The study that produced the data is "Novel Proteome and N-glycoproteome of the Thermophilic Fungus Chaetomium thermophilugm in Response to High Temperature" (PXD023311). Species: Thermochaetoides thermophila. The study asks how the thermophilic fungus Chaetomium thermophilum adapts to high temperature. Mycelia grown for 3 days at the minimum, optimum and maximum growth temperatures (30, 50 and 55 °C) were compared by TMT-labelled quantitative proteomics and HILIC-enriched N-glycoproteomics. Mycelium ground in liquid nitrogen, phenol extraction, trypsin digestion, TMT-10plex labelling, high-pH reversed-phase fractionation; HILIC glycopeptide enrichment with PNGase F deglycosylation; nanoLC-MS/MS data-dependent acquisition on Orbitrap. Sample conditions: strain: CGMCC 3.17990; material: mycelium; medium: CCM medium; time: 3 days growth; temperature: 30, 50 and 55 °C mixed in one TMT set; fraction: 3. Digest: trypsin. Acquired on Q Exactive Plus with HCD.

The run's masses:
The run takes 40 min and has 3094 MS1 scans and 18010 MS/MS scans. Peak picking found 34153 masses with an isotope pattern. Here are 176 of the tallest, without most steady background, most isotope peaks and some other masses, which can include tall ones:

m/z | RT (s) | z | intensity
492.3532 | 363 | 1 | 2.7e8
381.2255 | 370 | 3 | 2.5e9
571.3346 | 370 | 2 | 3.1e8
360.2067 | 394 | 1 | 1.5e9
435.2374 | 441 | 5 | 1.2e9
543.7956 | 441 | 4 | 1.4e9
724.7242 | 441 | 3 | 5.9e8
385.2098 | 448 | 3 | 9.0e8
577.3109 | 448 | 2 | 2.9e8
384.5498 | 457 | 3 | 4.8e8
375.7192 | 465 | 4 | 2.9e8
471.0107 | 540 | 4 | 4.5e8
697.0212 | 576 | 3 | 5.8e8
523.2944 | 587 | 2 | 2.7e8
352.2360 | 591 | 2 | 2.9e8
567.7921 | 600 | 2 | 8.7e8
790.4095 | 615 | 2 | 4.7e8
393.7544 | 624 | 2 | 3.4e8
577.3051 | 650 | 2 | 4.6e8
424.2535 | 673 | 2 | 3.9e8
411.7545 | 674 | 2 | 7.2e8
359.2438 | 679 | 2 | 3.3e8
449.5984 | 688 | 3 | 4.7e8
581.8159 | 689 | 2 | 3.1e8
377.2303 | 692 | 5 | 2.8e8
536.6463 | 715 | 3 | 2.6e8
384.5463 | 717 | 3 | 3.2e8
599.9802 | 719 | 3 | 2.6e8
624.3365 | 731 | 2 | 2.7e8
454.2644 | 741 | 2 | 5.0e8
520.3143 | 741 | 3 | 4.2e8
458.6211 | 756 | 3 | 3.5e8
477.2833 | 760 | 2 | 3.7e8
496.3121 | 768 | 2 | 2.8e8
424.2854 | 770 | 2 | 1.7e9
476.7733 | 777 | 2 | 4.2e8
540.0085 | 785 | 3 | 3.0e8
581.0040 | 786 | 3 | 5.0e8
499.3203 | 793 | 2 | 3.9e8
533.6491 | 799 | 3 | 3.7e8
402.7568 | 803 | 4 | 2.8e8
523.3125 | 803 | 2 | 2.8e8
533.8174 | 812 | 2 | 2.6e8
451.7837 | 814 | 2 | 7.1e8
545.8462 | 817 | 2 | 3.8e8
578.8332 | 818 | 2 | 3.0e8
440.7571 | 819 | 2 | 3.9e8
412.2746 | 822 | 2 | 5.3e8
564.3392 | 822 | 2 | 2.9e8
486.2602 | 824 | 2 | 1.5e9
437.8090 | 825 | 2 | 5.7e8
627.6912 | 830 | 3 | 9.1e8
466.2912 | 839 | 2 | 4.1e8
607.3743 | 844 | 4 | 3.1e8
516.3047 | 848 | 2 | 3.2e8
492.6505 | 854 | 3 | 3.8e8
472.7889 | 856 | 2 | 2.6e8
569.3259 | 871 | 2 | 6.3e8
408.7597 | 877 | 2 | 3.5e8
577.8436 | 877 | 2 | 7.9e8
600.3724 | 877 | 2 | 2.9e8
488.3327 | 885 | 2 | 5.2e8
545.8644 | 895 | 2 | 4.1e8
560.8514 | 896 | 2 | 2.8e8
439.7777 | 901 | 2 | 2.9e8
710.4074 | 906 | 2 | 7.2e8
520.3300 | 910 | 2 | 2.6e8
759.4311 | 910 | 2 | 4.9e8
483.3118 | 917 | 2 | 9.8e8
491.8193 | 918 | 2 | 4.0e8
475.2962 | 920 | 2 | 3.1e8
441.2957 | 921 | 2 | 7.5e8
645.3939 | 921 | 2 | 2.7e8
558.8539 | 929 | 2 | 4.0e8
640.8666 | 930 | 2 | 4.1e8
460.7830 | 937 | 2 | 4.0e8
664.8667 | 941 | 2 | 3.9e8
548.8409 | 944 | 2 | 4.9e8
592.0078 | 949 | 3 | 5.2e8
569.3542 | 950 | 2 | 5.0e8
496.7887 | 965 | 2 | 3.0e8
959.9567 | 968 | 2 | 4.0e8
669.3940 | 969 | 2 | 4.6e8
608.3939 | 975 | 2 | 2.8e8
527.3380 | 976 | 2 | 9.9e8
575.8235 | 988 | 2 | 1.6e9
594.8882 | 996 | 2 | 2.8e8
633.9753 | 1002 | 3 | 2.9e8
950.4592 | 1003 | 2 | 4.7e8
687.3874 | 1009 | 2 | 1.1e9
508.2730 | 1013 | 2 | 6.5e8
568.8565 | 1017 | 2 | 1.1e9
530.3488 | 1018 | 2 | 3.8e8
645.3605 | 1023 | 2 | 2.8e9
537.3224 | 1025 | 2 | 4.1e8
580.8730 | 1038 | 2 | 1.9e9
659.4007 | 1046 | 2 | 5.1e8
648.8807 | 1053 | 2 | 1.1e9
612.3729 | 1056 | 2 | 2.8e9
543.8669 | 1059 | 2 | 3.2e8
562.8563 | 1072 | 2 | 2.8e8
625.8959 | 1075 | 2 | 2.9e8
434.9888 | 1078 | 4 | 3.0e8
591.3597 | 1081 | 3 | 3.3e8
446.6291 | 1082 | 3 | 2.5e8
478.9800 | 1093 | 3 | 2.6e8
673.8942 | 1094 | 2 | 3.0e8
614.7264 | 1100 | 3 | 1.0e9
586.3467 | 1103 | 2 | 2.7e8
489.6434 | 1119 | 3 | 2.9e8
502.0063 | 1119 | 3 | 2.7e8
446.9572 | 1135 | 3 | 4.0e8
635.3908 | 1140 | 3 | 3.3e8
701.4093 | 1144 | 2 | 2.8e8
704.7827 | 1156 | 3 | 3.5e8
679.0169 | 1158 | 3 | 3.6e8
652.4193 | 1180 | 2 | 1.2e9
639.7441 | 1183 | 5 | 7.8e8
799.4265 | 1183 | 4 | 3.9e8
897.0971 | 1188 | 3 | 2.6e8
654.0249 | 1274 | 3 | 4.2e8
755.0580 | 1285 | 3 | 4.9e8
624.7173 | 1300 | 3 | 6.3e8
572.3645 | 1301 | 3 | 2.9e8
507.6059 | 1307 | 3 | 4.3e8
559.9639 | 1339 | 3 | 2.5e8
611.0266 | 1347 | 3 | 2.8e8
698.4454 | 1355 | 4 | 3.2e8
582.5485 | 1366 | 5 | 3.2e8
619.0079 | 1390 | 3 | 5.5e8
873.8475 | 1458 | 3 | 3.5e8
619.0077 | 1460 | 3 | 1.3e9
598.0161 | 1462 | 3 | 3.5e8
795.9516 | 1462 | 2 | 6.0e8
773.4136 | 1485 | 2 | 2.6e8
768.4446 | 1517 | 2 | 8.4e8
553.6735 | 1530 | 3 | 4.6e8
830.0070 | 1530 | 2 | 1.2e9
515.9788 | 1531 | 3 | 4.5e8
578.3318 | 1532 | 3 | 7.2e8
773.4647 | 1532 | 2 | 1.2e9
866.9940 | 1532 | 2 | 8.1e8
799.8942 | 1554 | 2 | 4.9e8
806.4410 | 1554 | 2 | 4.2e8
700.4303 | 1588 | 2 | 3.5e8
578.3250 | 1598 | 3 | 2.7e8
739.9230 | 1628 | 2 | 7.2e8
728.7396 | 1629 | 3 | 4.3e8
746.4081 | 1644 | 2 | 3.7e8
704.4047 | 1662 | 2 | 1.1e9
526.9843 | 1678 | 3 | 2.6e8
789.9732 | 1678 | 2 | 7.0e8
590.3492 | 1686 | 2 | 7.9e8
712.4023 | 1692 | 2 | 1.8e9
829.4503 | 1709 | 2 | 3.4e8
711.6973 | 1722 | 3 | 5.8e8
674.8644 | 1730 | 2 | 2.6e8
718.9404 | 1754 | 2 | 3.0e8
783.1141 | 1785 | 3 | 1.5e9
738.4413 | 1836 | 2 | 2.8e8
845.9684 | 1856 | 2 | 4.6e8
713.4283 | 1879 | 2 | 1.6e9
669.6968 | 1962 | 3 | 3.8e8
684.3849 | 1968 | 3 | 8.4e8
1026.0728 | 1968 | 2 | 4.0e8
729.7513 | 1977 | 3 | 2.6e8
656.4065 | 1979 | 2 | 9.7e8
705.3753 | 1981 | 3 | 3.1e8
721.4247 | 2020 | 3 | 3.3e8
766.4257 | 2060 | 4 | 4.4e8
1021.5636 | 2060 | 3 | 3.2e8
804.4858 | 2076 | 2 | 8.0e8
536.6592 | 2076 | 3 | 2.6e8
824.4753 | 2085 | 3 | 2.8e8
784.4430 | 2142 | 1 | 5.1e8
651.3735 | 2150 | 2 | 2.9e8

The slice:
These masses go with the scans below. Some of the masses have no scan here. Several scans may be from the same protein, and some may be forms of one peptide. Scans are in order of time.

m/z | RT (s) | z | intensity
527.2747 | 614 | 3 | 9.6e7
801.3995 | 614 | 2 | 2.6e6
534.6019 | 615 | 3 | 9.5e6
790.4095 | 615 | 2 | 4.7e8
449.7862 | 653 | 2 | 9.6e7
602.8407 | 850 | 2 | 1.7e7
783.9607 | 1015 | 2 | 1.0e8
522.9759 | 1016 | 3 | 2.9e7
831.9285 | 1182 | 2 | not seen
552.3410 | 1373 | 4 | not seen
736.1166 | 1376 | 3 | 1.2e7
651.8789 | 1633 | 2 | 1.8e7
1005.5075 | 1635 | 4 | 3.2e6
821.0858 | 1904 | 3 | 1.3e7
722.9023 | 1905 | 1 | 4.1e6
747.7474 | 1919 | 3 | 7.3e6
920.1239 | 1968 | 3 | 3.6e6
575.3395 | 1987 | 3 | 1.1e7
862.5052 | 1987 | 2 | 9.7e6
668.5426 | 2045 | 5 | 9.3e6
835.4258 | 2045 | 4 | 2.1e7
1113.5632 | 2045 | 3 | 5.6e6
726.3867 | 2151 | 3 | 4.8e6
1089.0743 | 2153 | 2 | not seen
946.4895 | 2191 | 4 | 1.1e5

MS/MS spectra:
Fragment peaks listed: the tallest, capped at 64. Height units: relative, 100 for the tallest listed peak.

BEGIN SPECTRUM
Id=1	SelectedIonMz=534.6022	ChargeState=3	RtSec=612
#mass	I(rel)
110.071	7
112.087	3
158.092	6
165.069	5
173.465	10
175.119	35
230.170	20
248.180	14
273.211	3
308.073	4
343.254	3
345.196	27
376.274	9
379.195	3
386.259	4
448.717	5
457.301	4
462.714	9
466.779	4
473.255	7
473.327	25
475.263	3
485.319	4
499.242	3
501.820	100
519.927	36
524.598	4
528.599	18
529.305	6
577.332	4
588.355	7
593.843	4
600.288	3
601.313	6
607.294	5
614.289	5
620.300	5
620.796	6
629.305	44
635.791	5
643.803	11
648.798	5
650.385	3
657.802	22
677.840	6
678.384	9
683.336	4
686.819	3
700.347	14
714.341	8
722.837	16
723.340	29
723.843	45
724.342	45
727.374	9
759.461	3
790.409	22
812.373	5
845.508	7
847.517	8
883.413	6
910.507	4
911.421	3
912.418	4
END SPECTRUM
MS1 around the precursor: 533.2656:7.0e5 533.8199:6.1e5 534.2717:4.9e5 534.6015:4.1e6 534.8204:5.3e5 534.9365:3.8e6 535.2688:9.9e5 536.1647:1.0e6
What each peak is: 175.119 (y1 +R), 577.332 (y5), 629.305 (y11^2), 345.196 (b1 +(tmt)-D), 473.255 (b2 +Q), 601.313 (b3 +Q), 158.092 (y1-NH3), 812.373 (y7-NH3), 883.413 (y8-NH3), 620.300 (y11-H2O^2), 620.796 (y11-NH3^2), 528.599 (parent-H2O^3), 112.087 (imm(R-NH3)), 230.170 (whole tag)
Interpretation: (tmt)-DQQTAETTTSLR + a sodium ion in place of a proton (+21.982 Da) (site open) (fairly high)

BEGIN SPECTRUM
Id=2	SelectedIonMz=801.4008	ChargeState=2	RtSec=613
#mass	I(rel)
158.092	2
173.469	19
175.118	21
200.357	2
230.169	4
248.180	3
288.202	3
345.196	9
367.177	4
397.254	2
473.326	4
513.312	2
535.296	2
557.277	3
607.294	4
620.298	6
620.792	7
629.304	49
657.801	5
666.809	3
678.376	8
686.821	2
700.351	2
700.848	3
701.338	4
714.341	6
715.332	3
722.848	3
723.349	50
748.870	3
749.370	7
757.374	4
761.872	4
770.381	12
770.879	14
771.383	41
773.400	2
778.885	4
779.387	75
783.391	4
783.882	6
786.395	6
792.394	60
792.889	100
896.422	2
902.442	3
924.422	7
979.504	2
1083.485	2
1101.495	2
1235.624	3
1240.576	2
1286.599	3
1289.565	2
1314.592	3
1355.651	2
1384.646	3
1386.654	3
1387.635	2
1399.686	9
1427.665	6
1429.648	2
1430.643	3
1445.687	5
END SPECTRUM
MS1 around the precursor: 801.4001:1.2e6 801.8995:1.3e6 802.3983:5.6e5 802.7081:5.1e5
What each peak is: 175.118 (y1 +R), 288.202 (y2 +L), 678.376 (y6), 979.504 (y9 +TAE), 1235.624 (y11 +QQ), 367.177 (b1 +(tmt)-D(na)), 924.422 (b6), 1314.592 (b10), 1427.665 (b11 +L), 158.092 (y1-NH3), 896.422 (a6), 1286.599 (a10), 1399.686 (a11), 792.394 (parent-H2O^2), 792.889 (parent-NH3^2), 230.169 (whole tag)
Interpretation: (tmt)-DQQTAETTTSLR, carrying a sodium ion in place of a proton (+21.982 Da) at an undetermined site (very low)

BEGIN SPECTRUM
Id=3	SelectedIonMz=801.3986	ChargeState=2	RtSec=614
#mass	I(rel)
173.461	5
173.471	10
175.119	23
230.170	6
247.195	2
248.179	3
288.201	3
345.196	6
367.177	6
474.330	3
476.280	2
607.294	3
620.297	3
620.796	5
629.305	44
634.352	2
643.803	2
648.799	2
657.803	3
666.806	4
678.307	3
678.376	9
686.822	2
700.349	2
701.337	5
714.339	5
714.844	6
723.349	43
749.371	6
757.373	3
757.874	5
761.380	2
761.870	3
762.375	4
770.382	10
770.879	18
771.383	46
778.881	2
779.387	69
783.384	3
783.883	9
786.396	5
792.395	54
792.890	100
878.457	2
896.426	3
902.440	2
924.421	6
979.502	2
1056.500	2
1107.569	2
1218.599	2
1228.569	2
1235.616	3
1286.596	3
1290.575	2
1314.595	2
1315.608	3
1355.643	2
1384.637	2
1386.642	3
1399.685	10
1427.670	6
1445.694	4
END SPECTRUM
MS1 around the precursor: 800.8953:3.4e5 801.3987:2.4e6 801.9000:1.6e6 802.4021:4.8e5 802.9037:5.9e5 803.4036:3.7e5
What each peak is: 175.119 (y1 +R), 288.201 (y2 +L), 476.280 (y4 +TS), 678.376 (y6 +TT), 878.457 (y8 +AE), 979.502 (y9 +T), 1107.569 (y10 +Q), 1235.616 (y11 +Q), 367.177 (b1 +(tmt)-D(na)), 924.421 (b6), 1314.595 (b10), 1427.670 (b11 +L), 1218.599 (y11-NH3), 896.426 (a6), 1286.596 (a10), 1399.685 (a11), 792.395 (parent-H2O^2), 792.890 (parent-NH3^2), 230.170 (whole tag), 1315.608 (b10 iso1)
Interpretation: (tmt)-DQQTAETTTSLR, carrying a sodium ion in place of a proton (+21.982 Da) at an undetermined site (medium)

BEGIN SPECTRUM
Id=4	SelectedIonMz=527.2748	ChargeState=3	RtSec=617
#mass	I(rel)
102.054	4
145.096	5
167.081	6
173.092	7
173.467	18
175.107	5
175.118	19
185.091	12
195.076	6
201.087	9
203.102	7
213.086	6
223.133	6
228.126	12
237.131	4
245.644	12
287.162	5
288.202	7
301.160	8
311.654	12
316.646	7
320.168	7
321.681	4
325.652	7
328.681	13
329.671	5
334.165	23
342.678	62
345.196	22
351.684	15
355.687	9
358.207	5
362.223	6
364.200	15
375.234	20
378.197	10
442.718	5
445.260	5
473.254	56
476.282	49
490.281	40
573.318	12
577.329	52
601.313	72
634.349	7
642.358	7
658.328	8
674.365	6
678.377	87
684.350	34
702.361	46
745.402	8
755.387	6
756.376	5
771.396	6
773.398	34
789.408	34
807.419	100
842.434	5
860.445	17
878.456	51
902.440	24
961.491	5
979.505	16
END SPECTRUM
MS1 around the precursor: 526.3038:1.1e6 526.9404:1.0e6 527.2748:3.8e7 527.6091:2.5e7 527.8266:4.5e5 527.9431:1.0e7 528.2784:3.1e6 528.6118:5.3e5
Relative to scan 1, this peptide measures about 21.98 Da lighter. Shared peaks include scan 1's b1, b2, b3, y1 and y5.
What each peak is: 175.118 (y1 +R), 288.202 (y2 +L), 375.234 (y3 +S), 476.282 (y4 +T), 577.329 (y5 +T), 678.377 (y6 +T), 807.419 (y7 +E), 878.456 (y8 +A), 979.505 (y9 +T), 345.196 (b1 +(tmt)-D), 473.254 (b2 +Q), 601.313 (b3 +Q), 702.361 (b4 +T), 773.398 (b5 +A), 902.440 (b6 +E), 358.207 (y3-NH3), 789.408 (y7-H2O), 860.445 (y8-H2O), 961.491 (y9-H2O), 684.350 (b4-H2O), 755.387 (b5-H2O), 756.376 (b5-NH3), 445.260 (a2), 573.318 (a3), 674.365 (a4), 745.402 (a5), 145.096 (int(TA-CO)), 173.092 (int(TA)), 175.107 (int(TT-CO)), 185.091 (int(TT-H2O)), 201.087 (int(AE)), 203.102 (int(TT)), 102.054 (imm(E))
Interpretation: (tmt)-DQQTAETTTSLR (high)

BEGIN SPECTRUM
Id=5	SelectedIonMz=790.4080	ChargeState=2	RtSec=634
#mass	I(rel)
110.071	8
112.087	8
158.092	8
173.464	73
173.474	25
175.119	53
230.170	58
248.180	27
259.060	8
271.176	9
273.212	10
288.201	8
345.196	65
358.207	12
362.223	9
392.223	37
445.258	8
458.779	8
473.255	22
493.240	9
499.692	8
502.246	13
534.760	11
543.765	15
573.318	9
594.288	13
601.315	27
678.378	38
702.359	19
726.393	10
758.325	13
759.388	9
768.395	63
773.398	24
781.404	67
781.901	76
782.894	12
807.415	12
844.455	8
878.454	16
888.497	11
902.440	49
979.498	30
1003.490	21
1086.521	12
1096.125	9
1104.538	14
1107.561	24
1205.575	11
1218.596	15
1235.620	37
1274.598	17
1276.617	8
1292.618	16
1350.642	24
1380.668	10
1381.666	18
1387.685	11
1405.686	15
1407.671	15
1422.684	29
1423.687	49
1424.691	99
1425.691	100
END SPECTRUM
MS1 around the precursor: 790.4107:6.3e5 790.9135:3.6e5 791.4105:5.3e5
The same neutral mass as scan 4, in a different charge state and at about the same time. Recurring here: that scan's b5, b6, y1, y2, y6, y7, y8 and y9.
What each peak is: 175.119 (y1 +R), 288.201 (y2 +L), 678.378 (y6), 807.415 (y7 +E), 878.454 (y8 +A), 979.498 (y9 +T), 1107.561 (y10 +Q), 1235.620 (y11 +Q), 345.196 (b1 +(tmt)-D), 473.255 (b2 +Q), 601.315 (b3 +Q), 702.359 (b4 +T), 773.398 (b5 +A), 902.440 (b6 +E), 1003.490 (b7 +T), 1104.538 (b8 +T), 1205.575 (b9 +T), 1292.618 (b10 +S), 1405.686 (b11 +L), 158.092 (y1-NH3), 271.176 (y2-NH3), 358.207 (y3-NH3), 1218.596 (y11-NH3), 1086.521 (b8-H2O), 1274.598 (b10-H2O), 1387.685 (b11-H2O), 445.258 (a2), 573.318 (a3), 781.404 (parent-H2O^2), 781.901 (parent-NH3^2), 112.087 (imm(R-NH3)), 230.170 (whole tag)
Interpretation: (tmt)-DQQTAETTTSLR (high)

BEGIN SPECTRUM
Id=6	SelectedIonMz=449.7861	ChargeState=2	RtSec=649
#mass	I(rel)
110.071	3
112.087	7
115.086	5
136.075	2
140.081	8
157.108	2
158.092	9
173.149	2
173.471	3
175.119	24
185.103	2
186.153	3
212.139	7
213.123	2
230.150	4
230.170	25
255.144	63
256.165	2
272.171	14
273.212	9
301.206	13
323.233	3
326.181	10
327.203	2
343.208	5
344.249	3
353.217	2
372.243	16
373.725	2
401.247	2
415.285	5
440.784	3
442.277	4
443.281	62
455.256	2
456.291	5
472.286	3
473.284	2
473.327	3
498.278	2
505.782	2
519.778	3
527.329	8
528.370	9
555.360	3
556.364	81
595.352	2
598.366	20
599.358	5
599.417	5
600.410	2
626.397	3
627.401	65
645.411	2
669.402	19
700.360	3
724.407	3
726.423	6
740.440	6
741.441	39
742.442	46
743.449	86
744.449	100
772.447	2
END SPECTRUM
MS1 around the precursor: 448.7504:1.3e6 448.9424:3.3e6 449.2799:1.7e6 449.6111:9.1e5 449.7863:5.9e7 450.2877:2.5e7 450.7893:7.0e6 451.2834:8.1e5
What each peak is: 175.119 (y1 +R), 272.171 (y2 +P), 343.208 (y3 +A), 456.291 (y4 +L), 527.329 (y5 +A), 598.366 (y6 +A), 301.206 (b1 +(tmt)-A), 372.243 (b2 +A), 443.281 (b3 +A), 556.364 (b4 +L), 627.401 (b5 +A), 157.108 (y1-H2O), 158.092 (y1-NH3), 255.144 (y2-NH3), 326.181 (y3-NH3), 273.212 (a1), 344.249 (a2), 415.285 (a3), 528.370 (a4), 440.784 (parent-H2O^2), 256.165 (int(AAL)), 327.203 (int(AALA)), 353.217 (int(ALAP)), 112.087 (imm(R-NH3)), 230.170 (whole tag)
Interpretation: (tmt)-AAALAPR (high)

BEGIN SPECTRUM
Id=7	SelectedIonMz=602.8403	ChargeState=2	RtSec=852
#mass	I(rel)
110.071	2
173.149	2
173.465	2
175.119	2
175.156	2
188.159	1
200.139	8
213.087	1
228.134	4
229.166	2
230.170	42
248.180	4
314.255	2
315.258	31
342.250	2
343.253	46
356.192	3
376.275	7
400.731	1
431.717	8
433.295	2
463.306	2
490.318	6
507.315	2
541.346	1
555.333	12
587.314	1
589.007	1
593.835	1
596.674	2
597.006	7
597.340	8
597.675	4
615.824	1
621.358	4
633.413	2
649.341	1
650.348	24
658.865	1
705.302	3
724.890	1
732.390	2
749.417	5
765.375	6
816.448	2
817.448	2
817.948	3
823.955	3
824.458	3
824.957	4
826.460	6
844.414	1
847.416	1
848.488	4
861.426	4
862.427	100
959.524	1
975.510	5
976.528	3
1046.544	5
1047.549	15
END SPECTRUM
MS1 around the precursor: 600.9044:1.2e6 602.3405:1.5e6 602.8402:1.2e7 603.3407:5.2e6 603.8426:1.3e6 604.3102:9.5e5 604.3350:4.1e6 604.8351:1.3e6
What each peak is: 376.275 (y1 +K(tmt)), 433.295 (y2 +G), 490.318 (y3 +G), 650.348 (y4 +C(cam)), 765.375 (y5 +D), 862.427 (y6 +P), 431.717 (y6^2), 343.253 (b1 +(tmt)-I), 555.333 (b3 +PD), 844.414 (y6-H2O), 315.258 (a1), 593.835 (parent-H2O^2), 213.087 (int(PD)), 230.170 (whole tag)
Interpretation: (tmt)-IPDC(cam)GGK(tmt) (high)

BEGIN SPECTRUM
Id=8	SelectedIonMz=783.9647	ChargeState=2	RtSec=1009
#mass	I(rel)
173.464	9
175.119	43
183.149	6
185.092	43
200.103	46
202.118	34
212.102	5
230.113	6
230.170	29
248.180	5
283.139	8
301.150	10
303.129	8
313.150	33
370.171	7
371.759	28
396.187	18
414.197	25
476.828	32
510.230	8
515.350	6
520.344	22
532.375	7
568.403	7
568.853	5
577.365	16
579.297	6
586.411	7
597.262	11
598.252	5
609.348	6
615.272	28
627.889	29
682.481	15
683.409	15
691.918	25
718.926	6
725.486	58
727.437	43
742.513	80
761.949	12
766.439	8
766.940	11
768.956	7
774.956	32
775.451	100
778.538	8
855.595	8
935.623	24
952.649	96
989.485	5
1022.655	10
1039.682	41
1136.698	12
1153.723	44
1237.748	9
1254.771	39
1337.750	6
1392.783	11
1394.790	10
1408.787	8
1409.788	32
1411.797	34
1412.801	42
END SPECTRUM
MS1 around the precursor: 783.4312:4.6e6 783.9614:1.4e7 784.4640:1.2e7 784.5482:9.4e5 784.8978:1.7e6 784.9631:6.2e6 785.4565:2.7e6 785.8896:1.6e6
What each peak is: 175.119 (y1 +R), 532.375 (y2 +K(tmt)), 742.513 (y4 +PL), 855.595 (y5 +I), 952.649 (y6 +P), 476.828 (y6^2), 1039.682 (y7 +S), 520.344 (y7^2), 1153.723 (y8 +N), 577.365 (y8^2), 1254.771 (y9 +T), 627.889 (y9^2), 691.918 (y10^2 +Q), 727.437 (y11^2 +A), 185.092 (b2 +(ac)-AA), 313.150 (b3 +Q), 414.197 (b4 +T), 615.272 (b6 +NS), 515.350 (y2-NH3), 725.486 (y4-NH3), 935.623 (y6-NH3), 1022.655 (y7-NH3), 1136.698 (y8-NH3), 568.853 (y8-NH3^2), 1237.748 (y9-NH3), 683.409 (y10-NH3^2), 718.926 (y11-NH3^2), 396.187 (b4-H2O), 510.230 (b5-H2O), 597.262 (b6-H2O), 774.956 (parent-H2O^2), 775.451 (parent-NH3^2), 200.103 (int(AQ)), 202.118 (int(QT-CO)), 212.102 (int(QT-H2O)), 230.113 (int(QT)), 283.139 (int(AQT-H2O)), 301.150 (int(AQT)), 303.129 (int(TNS)), 568.403 (int(PLK(tmt))), 778.538 (int(PIPLK(tmt))), 230.170 (whole tag)
Interpretation: (ac)-AAQTNSPIPLK(tmt)R (fairly high)

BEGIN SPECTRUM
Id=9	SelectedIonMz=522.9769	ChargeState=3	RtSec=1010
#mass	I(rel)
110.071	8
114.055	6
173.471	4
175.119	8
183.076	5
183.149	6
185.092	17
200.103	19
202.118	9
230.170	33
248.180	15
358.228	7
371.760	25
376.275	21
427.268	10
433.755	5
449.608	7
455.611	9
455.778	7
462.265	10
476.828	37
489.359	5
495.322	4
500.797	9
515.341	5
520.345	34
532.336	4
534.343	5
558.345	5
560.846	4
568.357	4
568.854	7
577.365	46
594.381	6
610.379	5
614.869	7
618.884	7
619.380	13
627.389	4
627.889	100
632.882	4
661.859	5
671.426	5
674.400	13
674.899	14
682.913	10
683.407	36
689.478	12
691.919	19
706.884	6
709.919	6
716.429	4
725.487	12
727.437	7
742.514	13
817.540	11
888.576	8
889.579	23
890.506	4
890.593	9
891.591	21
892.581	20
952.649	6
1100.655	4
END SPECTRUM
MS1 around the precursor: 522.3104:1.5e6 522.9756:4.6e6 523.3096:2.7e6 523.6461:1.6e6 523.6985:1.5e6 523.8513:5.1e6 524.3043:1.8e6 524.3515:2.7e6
The same neutral mass as scan 8, at another charge and at about the same time. The peaks in common include that scan's y4, y6, y6^2, y7^2, y8^2, y9^2, y10^2 and y11^2.
What each peak is: 175.119 (y1 +R), 742.514 (y4 +PLK(tmt)), 371.760 (y4^2), 952.649 (y6 +PI), 476.828 (y6^2), 520.345 (y7^2 +S), 577.365 (y8^2 +N), 627.889 (y9^2 +T), 691.919 (y10^2 +Q), 727.437 (y11^2 +A), 114.055 (b1 +(ac)-A), 185.092 (b2 +A), 725.487 (y4-NH3), 568.357 (y8-H2O^2), 568.854 (y8-NH3^2), 618.884 (y9-H2O^2), 619.380 (y9-NH3^2), 682.913 (y10-H2O^2), 683.407 (y10-NH3^2), 200.103 (int(AQ)), 230.170 (whole tag)
Interpretation: (ac)-AAQTNSPIPLK(tmt)R (high)

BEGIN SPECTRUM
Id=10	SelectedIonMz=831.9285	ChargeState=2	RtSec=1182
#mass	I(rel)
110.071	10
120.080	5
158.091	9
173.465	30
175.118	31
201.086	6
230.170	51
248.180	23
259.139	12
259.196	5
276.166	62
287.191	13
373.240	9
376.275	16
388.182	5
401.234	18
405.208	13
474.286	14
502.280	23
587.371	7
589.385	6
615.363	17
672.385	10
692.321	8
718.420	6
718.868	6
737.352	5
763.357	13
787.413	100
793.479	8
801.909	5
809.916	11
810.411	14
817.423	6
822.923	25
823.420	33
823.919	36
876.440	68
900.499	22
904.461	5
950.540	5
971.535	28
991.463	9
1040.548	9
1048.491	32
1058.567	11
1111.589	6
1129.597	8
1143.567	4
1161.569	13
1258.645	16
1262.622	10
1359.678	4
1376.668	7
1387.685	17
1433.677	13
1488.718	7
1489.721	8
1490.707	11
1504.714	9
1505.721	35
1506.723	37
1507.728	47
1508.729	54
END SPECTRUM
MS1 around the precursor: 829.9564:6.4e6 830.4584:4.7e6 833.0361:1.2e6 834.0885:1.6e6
What each peak is: 175.118 (y1 +R), 276.166 (y2 +T), 405.208 (y3 +E), 692.321 (y6 +SAE), 763.357 (y7 +A), 876.440 (y8 +L), 991.463 (y9 +D), 1048.491 (y10 +G), 1161.569 (y11 +L), 1262.622 (y12 +T), 1376.668 (y13 +N), 287.191 (b1 +(tmt)-G), 401.234 (b2 +N), 502.280 (b3 +T), 615.363 (b4 +L), 672.385 (b5 +G), 787.413 (b6 +D), 900.499 (b7 +L), 971.535 (b8 +A), 1058.567 (b9 +S), 1129.597 (b10 +A), 1258.645 (b11 +E), 1387.685 (b12 +E), 158.091 (y1-NH3), 259.139 (y2-NH3), 388.182 (y3-NH3), 1143.567 (y11-H2O), 1040.548 (b9-H2O), 1111.589 (b10-H2O), 259.196 (a1), 373.240 (a2), 474.286 (a3), 587.371 (a4), 822.923 (parent-H2O^2), 823.420 (parent-NH3^2), 201.086 (int(AE)), 230.170 (whole tag), 823.919 (parent-NH3^2 iso1)
Interpretation: (tmt)-GNTLGDLASAEETR (high)

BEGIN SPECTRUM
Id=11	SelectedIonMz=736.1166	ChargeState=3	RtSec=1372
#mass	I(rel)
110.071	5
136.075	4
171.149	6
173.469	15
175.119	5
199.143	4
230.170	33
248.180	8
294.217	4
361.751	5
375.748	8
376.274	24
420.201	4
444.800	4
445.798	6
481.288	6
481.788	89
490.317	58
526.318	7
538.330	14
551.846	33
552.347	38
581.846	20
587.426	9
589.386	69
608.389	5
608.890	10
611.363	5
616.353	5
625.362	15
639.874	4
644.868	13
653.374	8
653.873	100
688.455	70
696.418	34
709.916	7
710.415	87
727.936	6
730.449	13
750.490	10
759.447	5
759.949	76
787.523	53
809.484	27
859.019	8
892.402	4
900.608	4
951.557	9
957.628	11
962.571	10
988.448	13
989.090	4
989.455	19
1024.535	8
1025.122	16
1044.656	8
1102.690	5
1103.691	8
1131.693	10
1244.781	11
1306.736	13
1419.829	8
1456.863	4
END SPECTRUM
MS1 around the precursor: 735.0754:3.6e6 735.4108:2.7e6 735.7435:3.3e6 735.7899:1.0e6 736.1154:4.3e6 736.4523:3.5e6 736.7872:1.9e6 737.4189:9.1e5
What each peak is: 376.274 (y1 +K(tmt)), 490.317 (y2 +N), 589.386 (y3 +V), 688.455 (y4 +V), 787.523 (y5 +V), 900.608 (y6 +I), 957.628 (y7 +G), 1044.656 (y8 +S), 1131.693 (y9 +S), 1244.781 (y10 +I), 1456.863 (y12 +PD), 587.426 (b1 +(tmt)-K(tmt)), 294.217 (b1^2), 750.490 (b2 +Y), 375.748 (b2^2), 962.571 (b4 +PD), 481.788 (b4^2), 538.330 (b5^2 +I), 581.846 (b6^2 +S), 625.362 (b7^2 +S), 1306.736 (b8 +G), 653.873 (b8^2), 1419.829 (b9 +I), 710.415 (b9^2), 759.949 (b10^2 +V), 809.484 (b11^2 +V), 859.019 (b12^2 +V), 616.353 (b7-H2O^2), 644.868 (b8-H2O^2), 171.149 (int(VV-CO)), 199.143 (int(VV)), 136.075 (imm(Y)), 230.170 (whole tag)
Interpretation: (tmt)-K(tmt)YPDISSGIVVVNK(tmt) (high)

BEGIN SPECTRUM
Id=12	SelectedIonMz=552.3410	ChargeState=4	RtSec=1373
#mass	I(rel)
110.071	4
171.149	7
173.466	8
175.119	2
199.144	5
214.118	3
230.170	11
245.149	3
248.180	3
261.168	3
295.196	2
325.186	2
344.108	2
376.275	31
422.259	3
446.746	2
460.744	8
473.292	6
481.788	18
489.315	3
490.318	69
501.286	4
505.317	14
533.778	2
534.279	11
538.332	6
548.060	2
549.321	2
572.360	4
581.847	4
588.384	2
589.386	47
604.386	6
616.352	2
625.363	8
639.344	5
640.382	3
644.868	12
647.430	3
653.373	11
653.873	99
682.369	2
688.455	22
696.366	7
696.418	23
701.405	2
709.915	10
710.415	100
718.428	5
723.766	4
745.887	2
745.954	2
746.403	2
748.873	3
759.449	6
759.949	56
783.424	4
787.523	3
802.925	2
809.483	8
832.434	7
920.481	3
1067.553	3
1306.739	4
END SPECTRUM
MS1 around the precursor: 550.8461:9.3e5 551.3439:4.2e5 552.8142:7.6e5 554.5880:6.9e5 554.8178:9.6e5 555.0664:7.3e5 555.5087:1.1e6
The same neutral mass as scan 11, at another charge and at about the same time. Shared peaks include scan 11's b9^2, b10^2, b11^2, y1, y2, y3, y4 and y5.
What each peak is: 376.275 (y1 +K(tmt)), 490.318 (y2 +N), 589.386 (y3 +V), 295.196 (y3^2), 688.455 (y4 +V), 787.523 (y5 +V), 481.788 (b4^2), 538.332 (b5^2 +I), 581.847 (b6^2 +S), 625.363 (b7^2 +S), 1306.739 (b8 +G), 653.873 (b8^2), 710.415 (b9^2 +I), 759.949 (b10^2 +V), 809.483 (b11^2 +V), 473.292 (y2-NH3), 572.360 (y3-NH3), 616.352 (b7-H2O^2), 644.868 (b8-H2O^2), 701.405 (b9-H2O^2), 171.149 (int(VV-CO)), 199.144 (int(VV)), 214.118 (int(VN)), 230.170 (whole tag)
Interpretation: (tmt)-K(tmt)YPDISSGIVVVNK(tmt) (high)

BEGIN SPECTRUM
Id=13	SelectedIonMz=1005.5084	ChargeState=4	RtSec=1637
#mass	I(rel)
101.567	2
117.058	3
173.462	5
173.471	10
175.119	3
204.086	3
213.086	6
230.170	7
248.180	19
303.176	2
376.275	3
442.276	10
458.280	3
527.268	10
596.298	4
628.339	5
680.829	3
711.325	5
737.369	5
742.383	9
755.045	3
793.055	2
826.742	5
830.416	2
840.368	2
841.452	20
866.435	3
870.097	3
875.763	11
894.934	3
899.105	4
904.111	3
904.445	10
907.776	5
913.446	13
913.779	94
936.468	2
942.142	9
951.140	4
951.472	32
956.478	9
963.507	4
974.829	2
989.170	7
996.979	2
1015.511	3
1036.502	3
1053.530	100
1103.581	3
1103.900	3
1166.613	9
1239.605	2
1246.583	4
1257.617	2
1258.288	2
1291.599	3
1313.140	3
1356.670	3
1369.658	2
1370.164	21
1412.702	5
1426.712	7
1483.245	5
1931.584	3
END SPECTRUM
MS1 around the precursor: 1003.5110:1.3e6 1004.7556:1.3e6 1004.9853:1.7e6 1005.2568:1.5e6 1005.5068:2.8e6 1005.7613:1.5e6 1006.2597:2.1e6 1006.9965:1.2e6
What each peak is: no assignments
Interpretation: no confident match

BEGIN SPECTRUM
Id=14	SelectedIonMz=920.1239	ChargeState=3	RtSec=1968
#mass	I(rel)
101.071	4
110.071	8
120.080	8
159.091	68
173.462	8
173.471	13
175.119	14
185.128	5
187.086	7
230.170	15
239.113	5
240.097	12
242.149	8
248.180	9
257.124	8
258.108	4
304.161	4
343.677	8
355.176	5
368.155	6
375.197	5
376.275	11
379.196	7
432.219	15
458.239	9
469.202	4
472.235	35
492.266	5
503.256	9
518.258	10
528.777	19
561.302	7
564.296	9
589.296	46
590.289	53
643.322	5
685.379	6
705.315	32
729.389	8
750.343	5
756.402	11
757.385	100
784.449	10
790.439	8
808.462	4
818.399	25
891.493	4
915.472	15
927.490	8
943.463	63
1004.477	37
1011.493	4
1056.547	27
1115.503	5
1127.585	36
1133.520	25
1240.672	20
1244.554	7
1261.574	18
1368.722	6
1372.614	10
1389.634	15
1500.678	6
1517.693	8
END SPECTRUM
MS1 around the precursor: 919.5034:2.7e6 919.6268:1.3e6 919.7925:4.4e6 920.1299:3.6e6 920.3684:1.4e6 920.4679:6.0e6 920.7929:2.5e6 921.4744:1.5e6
What each peak is: 175.119 (y1 +R), 304.161 (y2 +E), 375.197 (y3 +A), 432.219 (y4 +G), 503.256 (y5 +A), 590.289 (y6 +S), 705.315 (y7 +D), 818.399 (y8 +L), 1004.477 (y9 +W), 1133.520 (y10 +E), 1261.574 (y11 +Q), 1389.634 (y12 +Q), 1517.693 (y13 +Q), 518.258 (b3 +(tmt)-GAC(cam)), 589.296 (b4 +A), 757.385 (b6 +PA), 943.463 (b7 +W), 1056.547 (b8 +L), 1127.585 (b9 +A), 1240.672 (b10 +L), 1368.722 (b11 +Q), 1115.503 (y10-H2O), 1244.554 (y11-NH3), 1372.614 (y12-NH3), 1500.678 (y13-NH3), 750.343 (y13-H2O^2), 561.302 (a4), 729.389 (a6), 915.472 (a7), 185.128 (int(LA)), 240.097 (int(QE-H2O)), 242.149 (int(LQ)), 257.124 (int(QQ)), 258.108 (int(QE)), 355.176 (int(PAW)), 101.071 (imm(Q)), 159.091 (imm(W)), 230.170 (whole tag)
Interpretation: (tmt)-GAC(cam)APAWLALQQQEWLDSAGAER isolated at M+1 (high)

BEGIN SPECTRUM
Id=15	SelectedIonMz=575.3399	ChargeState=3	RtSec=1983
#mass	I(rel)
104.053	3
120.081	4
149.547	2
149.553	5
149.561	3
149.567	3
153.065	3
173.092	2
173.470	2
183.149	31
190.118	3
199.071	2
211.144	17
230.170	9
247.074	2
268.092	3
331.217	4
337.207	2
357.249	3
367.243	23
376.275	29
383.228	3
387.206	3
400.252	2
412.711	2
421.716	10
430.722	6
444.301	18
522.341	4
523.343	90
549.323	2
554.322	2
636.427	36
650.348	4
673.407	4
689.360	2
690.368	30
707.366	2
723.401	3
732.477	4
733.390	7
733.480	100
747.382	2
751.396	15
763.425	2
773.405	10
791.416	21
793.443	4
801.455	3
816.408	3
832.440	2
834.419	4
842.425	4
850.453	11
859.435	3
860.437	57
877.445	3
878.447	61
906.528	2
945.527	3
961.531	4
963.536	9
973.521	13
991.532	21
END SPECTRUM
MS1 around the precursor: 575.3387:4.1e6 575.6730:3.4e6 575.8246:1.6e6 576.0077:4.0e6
What each peak is: 376.275 (y1 +K(tmt)), 523.343 (y2 +F), 636.427 (y3 +L), 733.480 (y4 +P), 367.243 (y4^2), 331.217 (b1 +(tmt)-T), 444.301 (b2 +L), 690.368 (b4 +MD), 791.416 (b5 +T), 878.447 (b6 +S), 991.532 (b7 +L), 773.405 (b5-H2O), 860.437 (b6-H2O), 973.521 (b7-H2O), 763.425 (a5), 850.453 (a6), 963.536 (a7), 183.149 (int(LP-CO)), 211.144 (int(LP)), 247.074 (int(MD)), 104.053 (imm(M)), 120.081 (imm(F)), 230.170 (whole tag)
Interpretation: (tmt)-TLMDTSLPLFK(tmt) (high)

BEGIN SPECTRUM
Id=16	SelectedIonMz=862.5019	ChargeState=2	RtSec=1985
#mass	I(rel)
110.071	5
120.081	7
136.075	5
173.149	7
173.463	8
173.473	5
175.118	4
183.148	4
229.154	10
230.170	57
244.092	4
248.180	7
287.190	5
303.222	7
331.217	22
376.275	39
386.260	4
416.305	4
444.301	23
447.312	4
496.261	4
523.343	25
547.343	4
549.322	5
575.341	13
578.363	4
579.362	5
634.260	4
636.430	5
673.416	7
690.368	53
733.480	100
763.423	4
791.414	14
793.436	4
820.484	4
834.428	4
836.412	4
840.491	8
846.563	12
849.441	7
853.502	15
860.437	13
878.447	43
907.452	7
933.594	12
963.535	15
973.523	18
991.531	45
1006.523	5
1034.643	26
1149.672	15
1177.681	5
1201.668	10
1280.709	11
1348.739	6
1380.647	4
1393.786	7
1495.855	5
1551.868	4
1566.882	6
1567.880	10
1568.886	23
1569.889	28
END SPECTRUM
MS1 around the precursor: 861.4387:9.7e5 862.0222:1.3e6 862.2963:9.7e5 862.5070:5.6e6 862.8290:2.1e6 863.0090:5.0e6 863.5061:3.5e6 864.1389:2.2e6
The same neutral mass as scan 15, in a different charge state and at about the same time. Recurring here: scan 15's b4, b5, b6, b7, y1, y2, y3 and y4.
What each peak is: 376.275 (y1 +K(tmt)), 523.343 (y2 +F), 636.430 (y3 +L), 733.480 (y4 +P), 846.563 (y5 +L), 933.594 (y6 +S), 1034.643 (y7 +T), 1149.672 (y8 +D), 1280.709 (y9 +M), 1393.786 (y10 +L), 331.217 (b1 +(tmt)-T), 444.301 (b2 +L), 575.341 (b3 +M), 690.368 (b4 +D), 791.414 (b5 +T), 878.447 (b6 +S), 991.531 (b7 +L), 1201.668 (b9 +PL), 1348.739 (b10 +F), 860.437 (b6-H2O), 973.523 (b7-H2O), 303.222 (a1), 416.305 (a2), 547.343 (a3), 763.423 (a5), 963.535 (a7), 853.502 (parent-H2O^2), 120.081 (imm(F)), 230.170 (whole tag)
Interpretation: (tmt)-TLMDTSLPLFK(tmt) (high)

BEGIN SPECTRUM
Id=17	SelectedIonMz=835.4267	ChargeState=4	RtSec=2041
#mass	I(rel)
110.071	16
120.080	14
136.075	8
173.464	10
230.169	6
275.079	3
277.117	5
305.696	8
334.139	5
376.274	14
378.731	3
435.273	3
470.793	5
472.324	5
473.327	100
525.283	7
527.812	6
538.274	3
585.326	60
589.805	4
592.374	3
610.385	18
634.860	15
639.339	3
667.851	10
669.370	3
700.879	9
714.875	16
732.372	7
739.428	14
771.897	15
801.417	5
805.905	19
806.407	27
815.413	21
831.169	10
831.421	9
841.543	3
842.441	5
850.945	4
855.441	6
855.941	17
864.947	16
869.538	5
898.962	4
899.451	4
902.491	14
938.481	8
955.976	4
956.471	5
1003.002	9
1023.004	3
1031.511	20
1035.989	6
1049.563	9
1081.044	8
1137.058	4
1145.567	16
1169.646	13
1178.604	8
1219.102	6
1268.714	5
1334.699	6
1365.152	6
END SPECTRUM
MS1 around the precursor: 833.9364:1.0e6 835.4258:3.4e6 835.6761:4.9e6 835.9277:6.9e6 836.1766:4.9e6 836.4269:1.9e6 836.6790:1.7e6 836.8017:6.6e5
What each peak is: 376.274 (y1 +K(tmt)), 473.327 (y2 +P), 610.385 (y3 +H), 305.696 (y3^2), 739.428 (y4 +E), 902.491 (y5 +Y), 1049.563 (y6 +F), 525.283 (y6^2), 1178.604 (y7 +E), 589.805 (y7^2), 639.339 (y8^2 +V), 1334.699 (y9 +G), 667.851 (y9^2), 732.372 (y10^2 +E), 805.905 (y11^2 +F), 855.441 (y12^2 +V), 898.962 (y13^2 +S), 955.976 (y14^2 +N), 1035.989 (y15^2 +C(cam)), 378.731 (b4^2), 869.538 (b5 +I), 435.273 (b5^2), 470.793 (b6^2 +A), 527.812 (b7^2 +N), 1169.646 (b8 +D), 585.326 (b8^2), 1268.714 (b9 +V), 634.860 (b9^2), 714.875 (b10^2 +C(cam)), 771.897 (b11^2 +N), 815.413 (b12^2 +S), 864.947 (b13^2 +V), 938.481 (b14^2 +F), 1003.002 (b15^2 +E), 1031.511 (b16^2 +G), 1081.044 (b17^2 +V), 1145.567 (b18^2 +E), 1219.102 (b19^2 +F), 1365.152 (b21^2 +YE), 592.374 (y3-H2O), 806.407 (b12-H2O^2), 855.941 (b13-H2O^2), 1023.004 (b16-NH3^2), 1137.058 (b18-NH3^2), 841.543 (a5), 831.169 (parent-NH3^4), 275.079 (int(C(cam)N)), 277.117 (int(FE)), 334.139 (int(FEG)), 110.071 (imm(H)), 120.080 (imm(F)), 136.075 (imm(Y)), 230.169 (whole tag), 831.421 (parent-NH3^4 iso1), 956.471 (y14^2 iso1)
Interpretation: (tmt)-RLEQIANDVC(cam)NSVFEGVEFYEHPK(tmt) (high)

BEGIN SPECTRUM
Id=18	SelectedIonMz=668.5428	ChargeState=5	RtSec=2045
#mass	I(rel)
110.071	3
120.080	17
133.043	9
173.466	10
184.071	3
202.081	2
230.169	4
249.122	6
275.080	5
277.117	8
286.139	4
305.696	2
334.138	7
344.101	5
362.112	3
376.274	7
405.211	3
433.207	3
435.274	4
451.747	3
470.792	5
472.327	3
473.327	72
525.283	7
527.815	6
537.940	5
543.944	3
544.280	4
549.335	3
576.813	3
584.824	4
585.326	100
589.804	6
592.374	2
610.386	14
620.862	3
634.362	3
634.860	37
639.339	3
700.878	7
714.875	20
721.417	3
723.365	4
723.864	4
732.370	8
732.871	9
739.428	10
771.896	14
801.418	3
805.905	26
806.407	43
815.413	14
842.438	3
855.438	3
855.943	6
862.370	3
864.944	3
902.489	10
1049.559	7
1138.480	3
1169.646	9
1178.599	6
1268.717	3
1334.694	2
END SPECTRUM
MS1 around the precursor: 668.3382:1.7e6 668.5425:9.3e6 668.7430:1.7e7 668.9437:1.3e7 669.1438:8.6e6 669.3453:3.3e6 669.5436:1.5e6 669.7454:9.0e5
Same neutral mass as scan 17, at another charge and at about the same time. Recurring here: that scan's y6^2, y7, y7^2, y8^2, y9, y10^2, y11^2 and y12^2.
What each peak is: 376.274 (y1 +K(tmt)), 473.327 (y2 +P), 610.386 (y3 +H), 305.696 (y3^2), 739.428 (y4 +E), 902.489 (y5 +Y), 451.747 (y5^2), 1049.559 (y6 +F), 525.283 (y6^2), 1178.599 (y7 +E), 589.804 (y7^2), 639.339 (y8^2 +V), 1334.694 (y9 +G), 732.370 (y10^2 +E), 805.905 (y11^2 +F), 855.438 (y12^2 +V), 435.274 (b5^2), 470.792 (b6^2 +A), 527.815 (b7^2 +N), 1169.646 (b8 +D), 585.326 (b8^2), 1268.717 (b9 +V), 634.860 (b9^2), 714.875 (b10^2 +C(cam)), 771.896 (b11^2 +N), 815.413 (b12^2 +S), 864.944 (b13^2 +V), 592.374 (y3-H2O), 721.417 (y4-H2O), 723.365 (y10-H2O^2), 723.864 (y10-NH3^2), 576.813 (b8-NH3^2), 806.407 (b12-H2O^2), 855.943 (b13-H2O^2), 184.071 (int(NS-H2O)), 202.081 (int(NS)), 249.122 (int(FE-CO)), 275.080 (int(C(cam)N)), 277.117 (int(FE)), 286.139 (int(EGV)), 334.138 (int(FEG)), 344.101 (int(C(cam)NS-H2O)), 362.112 (int(C(cam)NS)), 433.207 (int(VFEG)), 110.071 (imm(H)), 120.080 (imm(F)), 133.043 (imm(C(cam))), 230.169 (whole tag), 732.871 (y10^2 iso1)
Interpretation: (tmt)-RLEQIANDVC(cam)NSVFEGVEFYEHPK(tmt) (high)

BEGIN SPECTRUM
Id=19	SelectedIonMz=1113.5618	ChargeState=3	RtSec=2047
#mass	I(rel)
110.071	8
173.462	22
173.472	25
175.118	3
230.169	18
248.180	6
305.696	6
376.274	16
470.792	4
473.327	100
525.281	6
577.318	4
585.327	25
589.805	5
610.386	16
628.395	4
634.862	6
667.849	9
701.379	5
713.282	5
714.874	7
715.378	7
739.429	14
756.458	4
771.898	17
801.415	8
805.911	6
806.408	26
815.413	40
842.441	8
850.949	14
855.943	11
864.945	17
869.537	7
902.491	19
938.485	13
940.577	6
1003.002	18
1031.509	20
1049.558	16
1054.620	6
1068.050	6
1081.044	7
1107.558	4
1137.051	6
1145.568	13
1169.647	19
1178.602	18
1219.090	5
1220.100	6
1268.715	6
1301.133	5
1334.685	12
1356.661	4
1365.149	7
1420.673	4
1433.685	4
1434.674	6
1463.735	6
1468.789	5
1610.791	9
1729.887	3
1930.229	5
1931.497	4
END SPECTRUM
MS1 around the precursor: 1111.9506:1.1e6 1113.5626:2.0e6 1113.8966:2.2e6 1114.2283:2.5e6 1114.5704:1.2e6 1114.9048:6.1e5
The same neutral mass as scan 18, at another charge and at about the same time. Shared peaks include that scan's y4, y5, y6, y6^2, y7, y7^2, y9 and y11^2.
What each peak is: 376.274 (y1 +K(tmt)), 473.327 (y2 +P), 610.386 (y3 +H), 305.696 (y3^2), 739.429 (y4 +E), 902.491 (y5 +Y), 1049.558 (y6 +F), 525.281 (y6^2), 1178.602 (y7 +E), 589.805 (y7^2), 1334.685 (y9 +GV), 667.849 (y9^2), 1463.735 (y10 +E), 1610.791 (y11 +F), 805.911 (y11^2), 1420.673 (y22^2), 628.395 (b3 +(tmt)-RLE), 756.458 (b4 +Q), 869.537 (b5 +I), 940.577 (b6 +A), 470.792 (b6^2), 1054.620 (b7 +N), 1169.647 (b8 +D), 585.327 (b8^2), 1268.715 (b9 +V), 634.862 (b9^2), 714.874 (b10^2 +C(cam)), 771.898 (b11^2 +N), 815.413 (b12^2 +S), 864.945 (b13^2 +V), 938.485 (b14^2 +F), 1003.002 (b15^2 +E), 1031.509 (b16^2 +G), 1081.044 (b17^2 +V), 1145.568 (b18^2 +E), 1219.090 (b19^2 +F), 1365.149 (b21^2 +YE), 1433.685 (b22^2 +H), 806.408 (b12-H2O^2), 855.943 (b13-H2O^2), 1137.051 (b18-NH3^2), 1107.558 (parent-H2O^3), 110.071 (imm(H)), 230.169 (whole tag), 715.378 (b10^2 iso1)
Interpretation: (tmt)-RLEQIANDVC(cam)NSVFEGVEFYEHPK(tmt) (high)

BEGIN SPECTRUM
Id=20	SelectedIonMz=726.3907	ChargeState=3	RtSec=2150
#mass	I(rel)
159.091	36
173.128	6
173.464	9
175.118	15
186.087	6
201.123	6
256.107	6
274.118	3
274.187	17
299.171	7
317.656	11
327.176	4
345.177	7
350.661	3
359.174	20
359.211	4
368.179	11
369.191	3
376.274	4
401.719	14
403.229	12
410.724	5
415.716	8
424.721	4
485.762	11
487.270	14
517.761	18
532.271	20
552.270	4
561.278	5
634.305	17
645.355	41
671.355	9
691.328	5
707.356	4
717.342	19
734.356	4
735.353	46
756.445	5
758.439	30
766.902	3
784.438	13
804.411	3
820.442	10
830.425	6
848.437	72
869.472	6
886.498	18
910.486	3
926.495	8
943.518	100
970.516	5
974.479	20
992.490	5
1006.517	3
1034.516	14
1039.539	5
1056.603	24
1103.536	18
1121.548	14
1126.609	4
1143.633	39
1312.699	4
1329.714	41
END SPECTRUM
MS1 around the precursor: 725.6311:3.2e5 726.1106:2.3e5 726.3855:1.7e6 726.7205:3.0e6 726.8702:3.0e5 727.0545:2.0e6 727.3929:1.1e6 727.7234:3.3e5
What each peak is: 175.118 (y1 +R), 274.187 (y2 +V), 403.229 (y3 +E), 532.271 (y4 +E), 645.355 (y5 +L), 758.439 (y6 +L), 886.498 (y7 +Q), 943.518 (y8 +G), 1056.603 (y9 +L), 1143.633 (y10 +S), 1329.714 (y11 +W), 359.211 (b1 +(tmt)-E), 487.270 (b2 +Q), 634.305 (b3 +M(ox)), 735.353 (b4 +T), 848.437 (b5 +I), 1034.516 (b6 +W), 1121.548 (b7 +S), 869.472 (y7-NH3), 926.495 (y8-NH3), 1126.609 (y10-NH3), 671.355 (b4-CH4SO), 717.342 (b4-H2O), 784.438 (b5-CH4SO), 830.425 (b5-H2O), 970.516 (b6-CH4SO), 1103.536 (b7-H2O), 707.356 (a4), 820.442 (a5), 1006.517 (a6), 173.128 (int(SL-CO)), 186.087 (int(GQ)), 201.123 (int(SL)), 256.107 (int(WS-H2O)), 274.118 (int(WS)), 299.171 (int(LGQ)), 159.091 (imm(W))
Interpretation: (tmt)-EQM(ox)TIWSLGQLLEEVR (fairly high)

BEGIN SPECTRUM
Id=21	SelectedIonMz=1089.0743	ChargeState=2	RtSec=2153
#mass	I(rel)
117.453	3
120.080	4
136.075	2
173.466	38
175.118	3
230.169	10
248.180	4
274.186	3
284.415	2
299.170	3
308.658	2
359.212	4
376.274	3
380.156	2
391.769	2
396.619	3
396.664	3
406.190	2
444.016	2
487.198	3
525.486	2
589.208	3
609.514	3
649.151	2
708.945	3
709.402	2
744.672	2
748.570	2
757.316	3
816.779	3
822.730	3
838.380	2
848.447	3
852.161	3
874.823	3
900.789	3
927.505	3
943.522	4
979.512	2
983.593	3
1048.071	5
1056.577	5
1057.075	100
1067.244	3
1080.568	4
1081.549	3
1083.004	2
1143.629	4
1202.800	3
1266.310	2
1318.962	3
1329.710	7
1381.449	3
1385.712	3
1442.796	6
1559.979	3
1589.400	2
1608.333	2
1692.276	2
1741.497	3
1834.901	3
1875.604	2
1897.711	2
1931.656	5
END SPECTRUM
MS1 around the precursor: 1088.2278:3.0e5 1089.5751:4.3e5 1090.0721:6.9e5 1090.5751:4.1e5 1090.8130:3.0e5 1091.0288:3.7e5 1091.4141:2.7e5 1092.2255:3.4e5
Same neutral mass as scan 20, at another charge and at about the same time. The peaks in common include scan 20's b1, b5, y1, y2, y8, y10 and y11.
What each peak is: 175.118 (y1 +R), 274.186 (y2 +V), 943.522 (y8), 1143.629 (y10 +SL), 1329.710 (y11 +W), 1442.796 (y12 +I), 359.212 (b1 +(tmt)-E), 848.447 (b5), 1057.075 (parent-CH4SO^2), 1080.568 (parent-NH3^2), 230.169 (whole tag)
Interpretation: (tmt)-EQM(ox)TIWSLGQLLEEVR (fairly high)

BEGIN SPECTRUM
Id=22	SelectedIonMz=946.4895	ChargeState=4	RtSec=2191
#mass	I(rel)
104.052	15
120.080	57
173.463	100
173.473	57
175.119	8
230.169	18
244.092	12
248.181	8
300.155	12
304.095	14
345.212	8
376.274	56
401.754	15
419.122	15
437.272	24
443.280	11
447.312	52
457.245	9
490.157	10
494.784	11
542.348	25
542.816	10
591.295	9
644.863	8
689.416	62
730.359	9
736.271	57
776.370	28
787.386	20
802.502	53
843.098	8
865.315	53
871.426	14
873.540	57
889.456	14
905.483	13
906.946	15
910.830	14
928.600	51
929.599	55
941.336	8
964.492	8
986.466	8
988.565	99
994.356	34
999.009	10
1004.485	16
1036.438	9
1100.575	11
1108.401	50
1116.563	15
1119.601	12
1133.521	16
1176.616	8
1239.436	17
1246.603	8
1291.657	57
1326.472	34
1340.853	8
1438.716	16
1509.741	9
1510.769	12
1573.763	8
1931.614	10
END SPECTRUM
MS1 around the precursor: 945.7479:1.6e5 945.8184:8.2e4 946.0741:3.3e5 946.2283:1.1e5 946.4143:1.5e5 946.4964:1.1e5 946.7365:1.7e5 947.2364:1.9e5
What each peak is: 175.119 (y1 +R), 591.295 (y5), 776.370 (y7 +GQ), 889.456 (y8 +L), 1004.485 (y9 +D), 1133.521 (y10 +E), 1246.603 (y11 +L), 1116.563 (b7), 730.359 (b11^2), 1573.763 (b12 +N), 787.386 (b12^2), 871.426 (b14^2 +PA), 906.946 (b15^2 +A), 999.009 (b17^2 +LA), 986.466 (y9-H2O), 1438.716 (b25-NH3^2), 104.052 (imm(M)), 230.169 (whole tag)
Interpretation: (tmt)-HELAYC(cam)LGQTGNPAALAPLTEVLEDLGQDAMVR isolated at M+1 (fairly high)

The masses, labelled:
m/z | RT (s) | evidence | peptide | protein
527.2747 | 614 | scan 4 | (tmt)-DQQTAETTTSLR | 60S ribosomal protein L13 (G0S992)
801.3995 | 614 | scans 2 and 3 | (tmt)-DQQTAETTTSLR and a sodium ion in place of a proton (+21.982 Da), position not fixed by the fragments (uncertain) | 60S ribosomal protein L13 (G0S992), if the peptide is right
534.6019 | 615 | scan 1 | (tmt)-DQQTAETTTSLR with a sodium ion in place of a proton (+21.982 Da) (unlocalised) | 60S ribosomal protein L13 (G0S992)
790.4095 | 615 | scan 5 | (tmt)-DQQTAETTTSLR | 60S ribosomal protein L13 (G0S992)
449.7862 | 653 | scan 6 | (tmt)-AAALAPR | 60S ribosomal protein L13 (G0S992)
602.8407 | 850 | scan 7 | (tmt)-IPDC(cam)GGK(tmt) | glucan endo-1,3-beta-D-glucosidase (G0RZS2)
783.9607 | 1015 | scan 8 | (ac)-AAQTNSPIPLK(tmt)R | Putative dynein light chain protein (G0S9H8)
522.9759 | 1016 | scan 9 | (ac)-AAQTNSPIPLK(tmt)R | Putative dynein light chain protein (G0S9H8)
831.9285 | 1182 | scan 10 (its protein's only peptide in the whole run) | (tmt)-GNTLGDLASAEETR | Uncharacterized protein (G0S659) (rests on one peptide)
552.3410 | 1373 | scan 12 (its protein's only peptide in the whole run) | (tmt)-K(tmt)YPDISSGIVVVNK(tmt) | Asparaginase-like protein (G0S305) (rests on one peptide)
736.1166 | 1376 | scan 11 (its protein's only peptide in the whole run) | (tmt)-K(tmt)YPDISSGIVVVNK(tmt) | Asparaginase-like protein (G0S305) (rests on one peptide)
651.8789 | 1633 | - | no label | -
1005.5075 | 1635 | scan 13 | no label | -
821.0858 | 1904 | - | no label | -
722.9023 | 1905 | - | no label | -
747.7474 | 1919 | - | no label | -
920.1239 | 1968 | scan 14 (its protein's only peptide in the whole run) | (tmt)-GAC(cam)APAWLALQQQEWLDSAGAER isolated at M+1 | 3-keto-steroid reductase (G0SA28) (rests on one peptide)
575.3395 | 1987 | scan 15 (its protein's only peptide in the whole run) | (tmt)-TLMDTSLPLFK(tmt) | LIA1 (rests on one peptide)
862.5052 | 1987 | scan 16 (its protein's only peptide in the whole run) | (tmt)-TLMDTSLPLFK(tmt) | LIA1 (rests on one peptide)
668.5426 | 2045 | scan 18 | (tmt)-RLEQIANDVC(cam)NSVFEGVEFYEHPK(tmt) | Putative dynein light chain protein (G0S9H8)
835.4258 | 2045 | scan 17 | (tmt)-RLEQIANDVC(cam)NSVFEGVEFYEHPK(tmt) | Putative dynein light chain protein (G0S9H8)
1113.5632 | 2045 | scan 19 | (tmt)-RLEQIANDVC(cam)NSVFEGVEFYEHPK(tmt) | Putative dynein light chain protein (G0S9H8)
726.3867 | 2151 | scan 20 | (tmt)-EQM(ox)TIWSLGQLLEEVR | glucan endo-1,3-beta-D-glucosidase (G0RZS2)
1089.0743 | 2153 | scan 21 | (tmt)-EQM(ox)TIWSLGQLLEEVR | glucan endo-1,3-beta-D-glucosidase (G0RZS2)
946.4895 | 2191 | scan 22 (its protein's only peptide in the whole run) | (tmt)-HELAYC(cam)LGQTGNPAALAPLTEVLEDLGQDAMVR isolated at M+1 | LIA1 (rests on one peptide)

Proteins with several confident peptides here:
- Scans 1, 4, 5 and 6: 2 peptides of 60S ribosomal protein L13 (CTHT_0045000, G0S992, Chaetomium thermophilum). These scans cover residues 43-49 and 141-152 of its 213 residues. Scans 2 and 3 may belong here too.
- Scans 7, 20 and 21: 2 peptides of glucan endo-1,3-beta-D-glucosidase (CTHT_0003990, G0RZS2, Chaetomium thermophilum). These scans cover residues 529-544 and 707-713 of its 716 residues.
- Scans 8, 9, 17, 18 and 19: 2 peptides of Putative dynein light chain protein (CTHT_0045940, G0S9H8, Chaetomium thermophilum). These scans cover residues 2-36 of its 147 residues.
- Scans 15, 16 and 22: 2 peptides of Deoxyhypusine hydroxylase (LIA1, G0S556, Chaetomium thermophilum). These scans cover residues 69-101 and 186-196 of its 328 residues.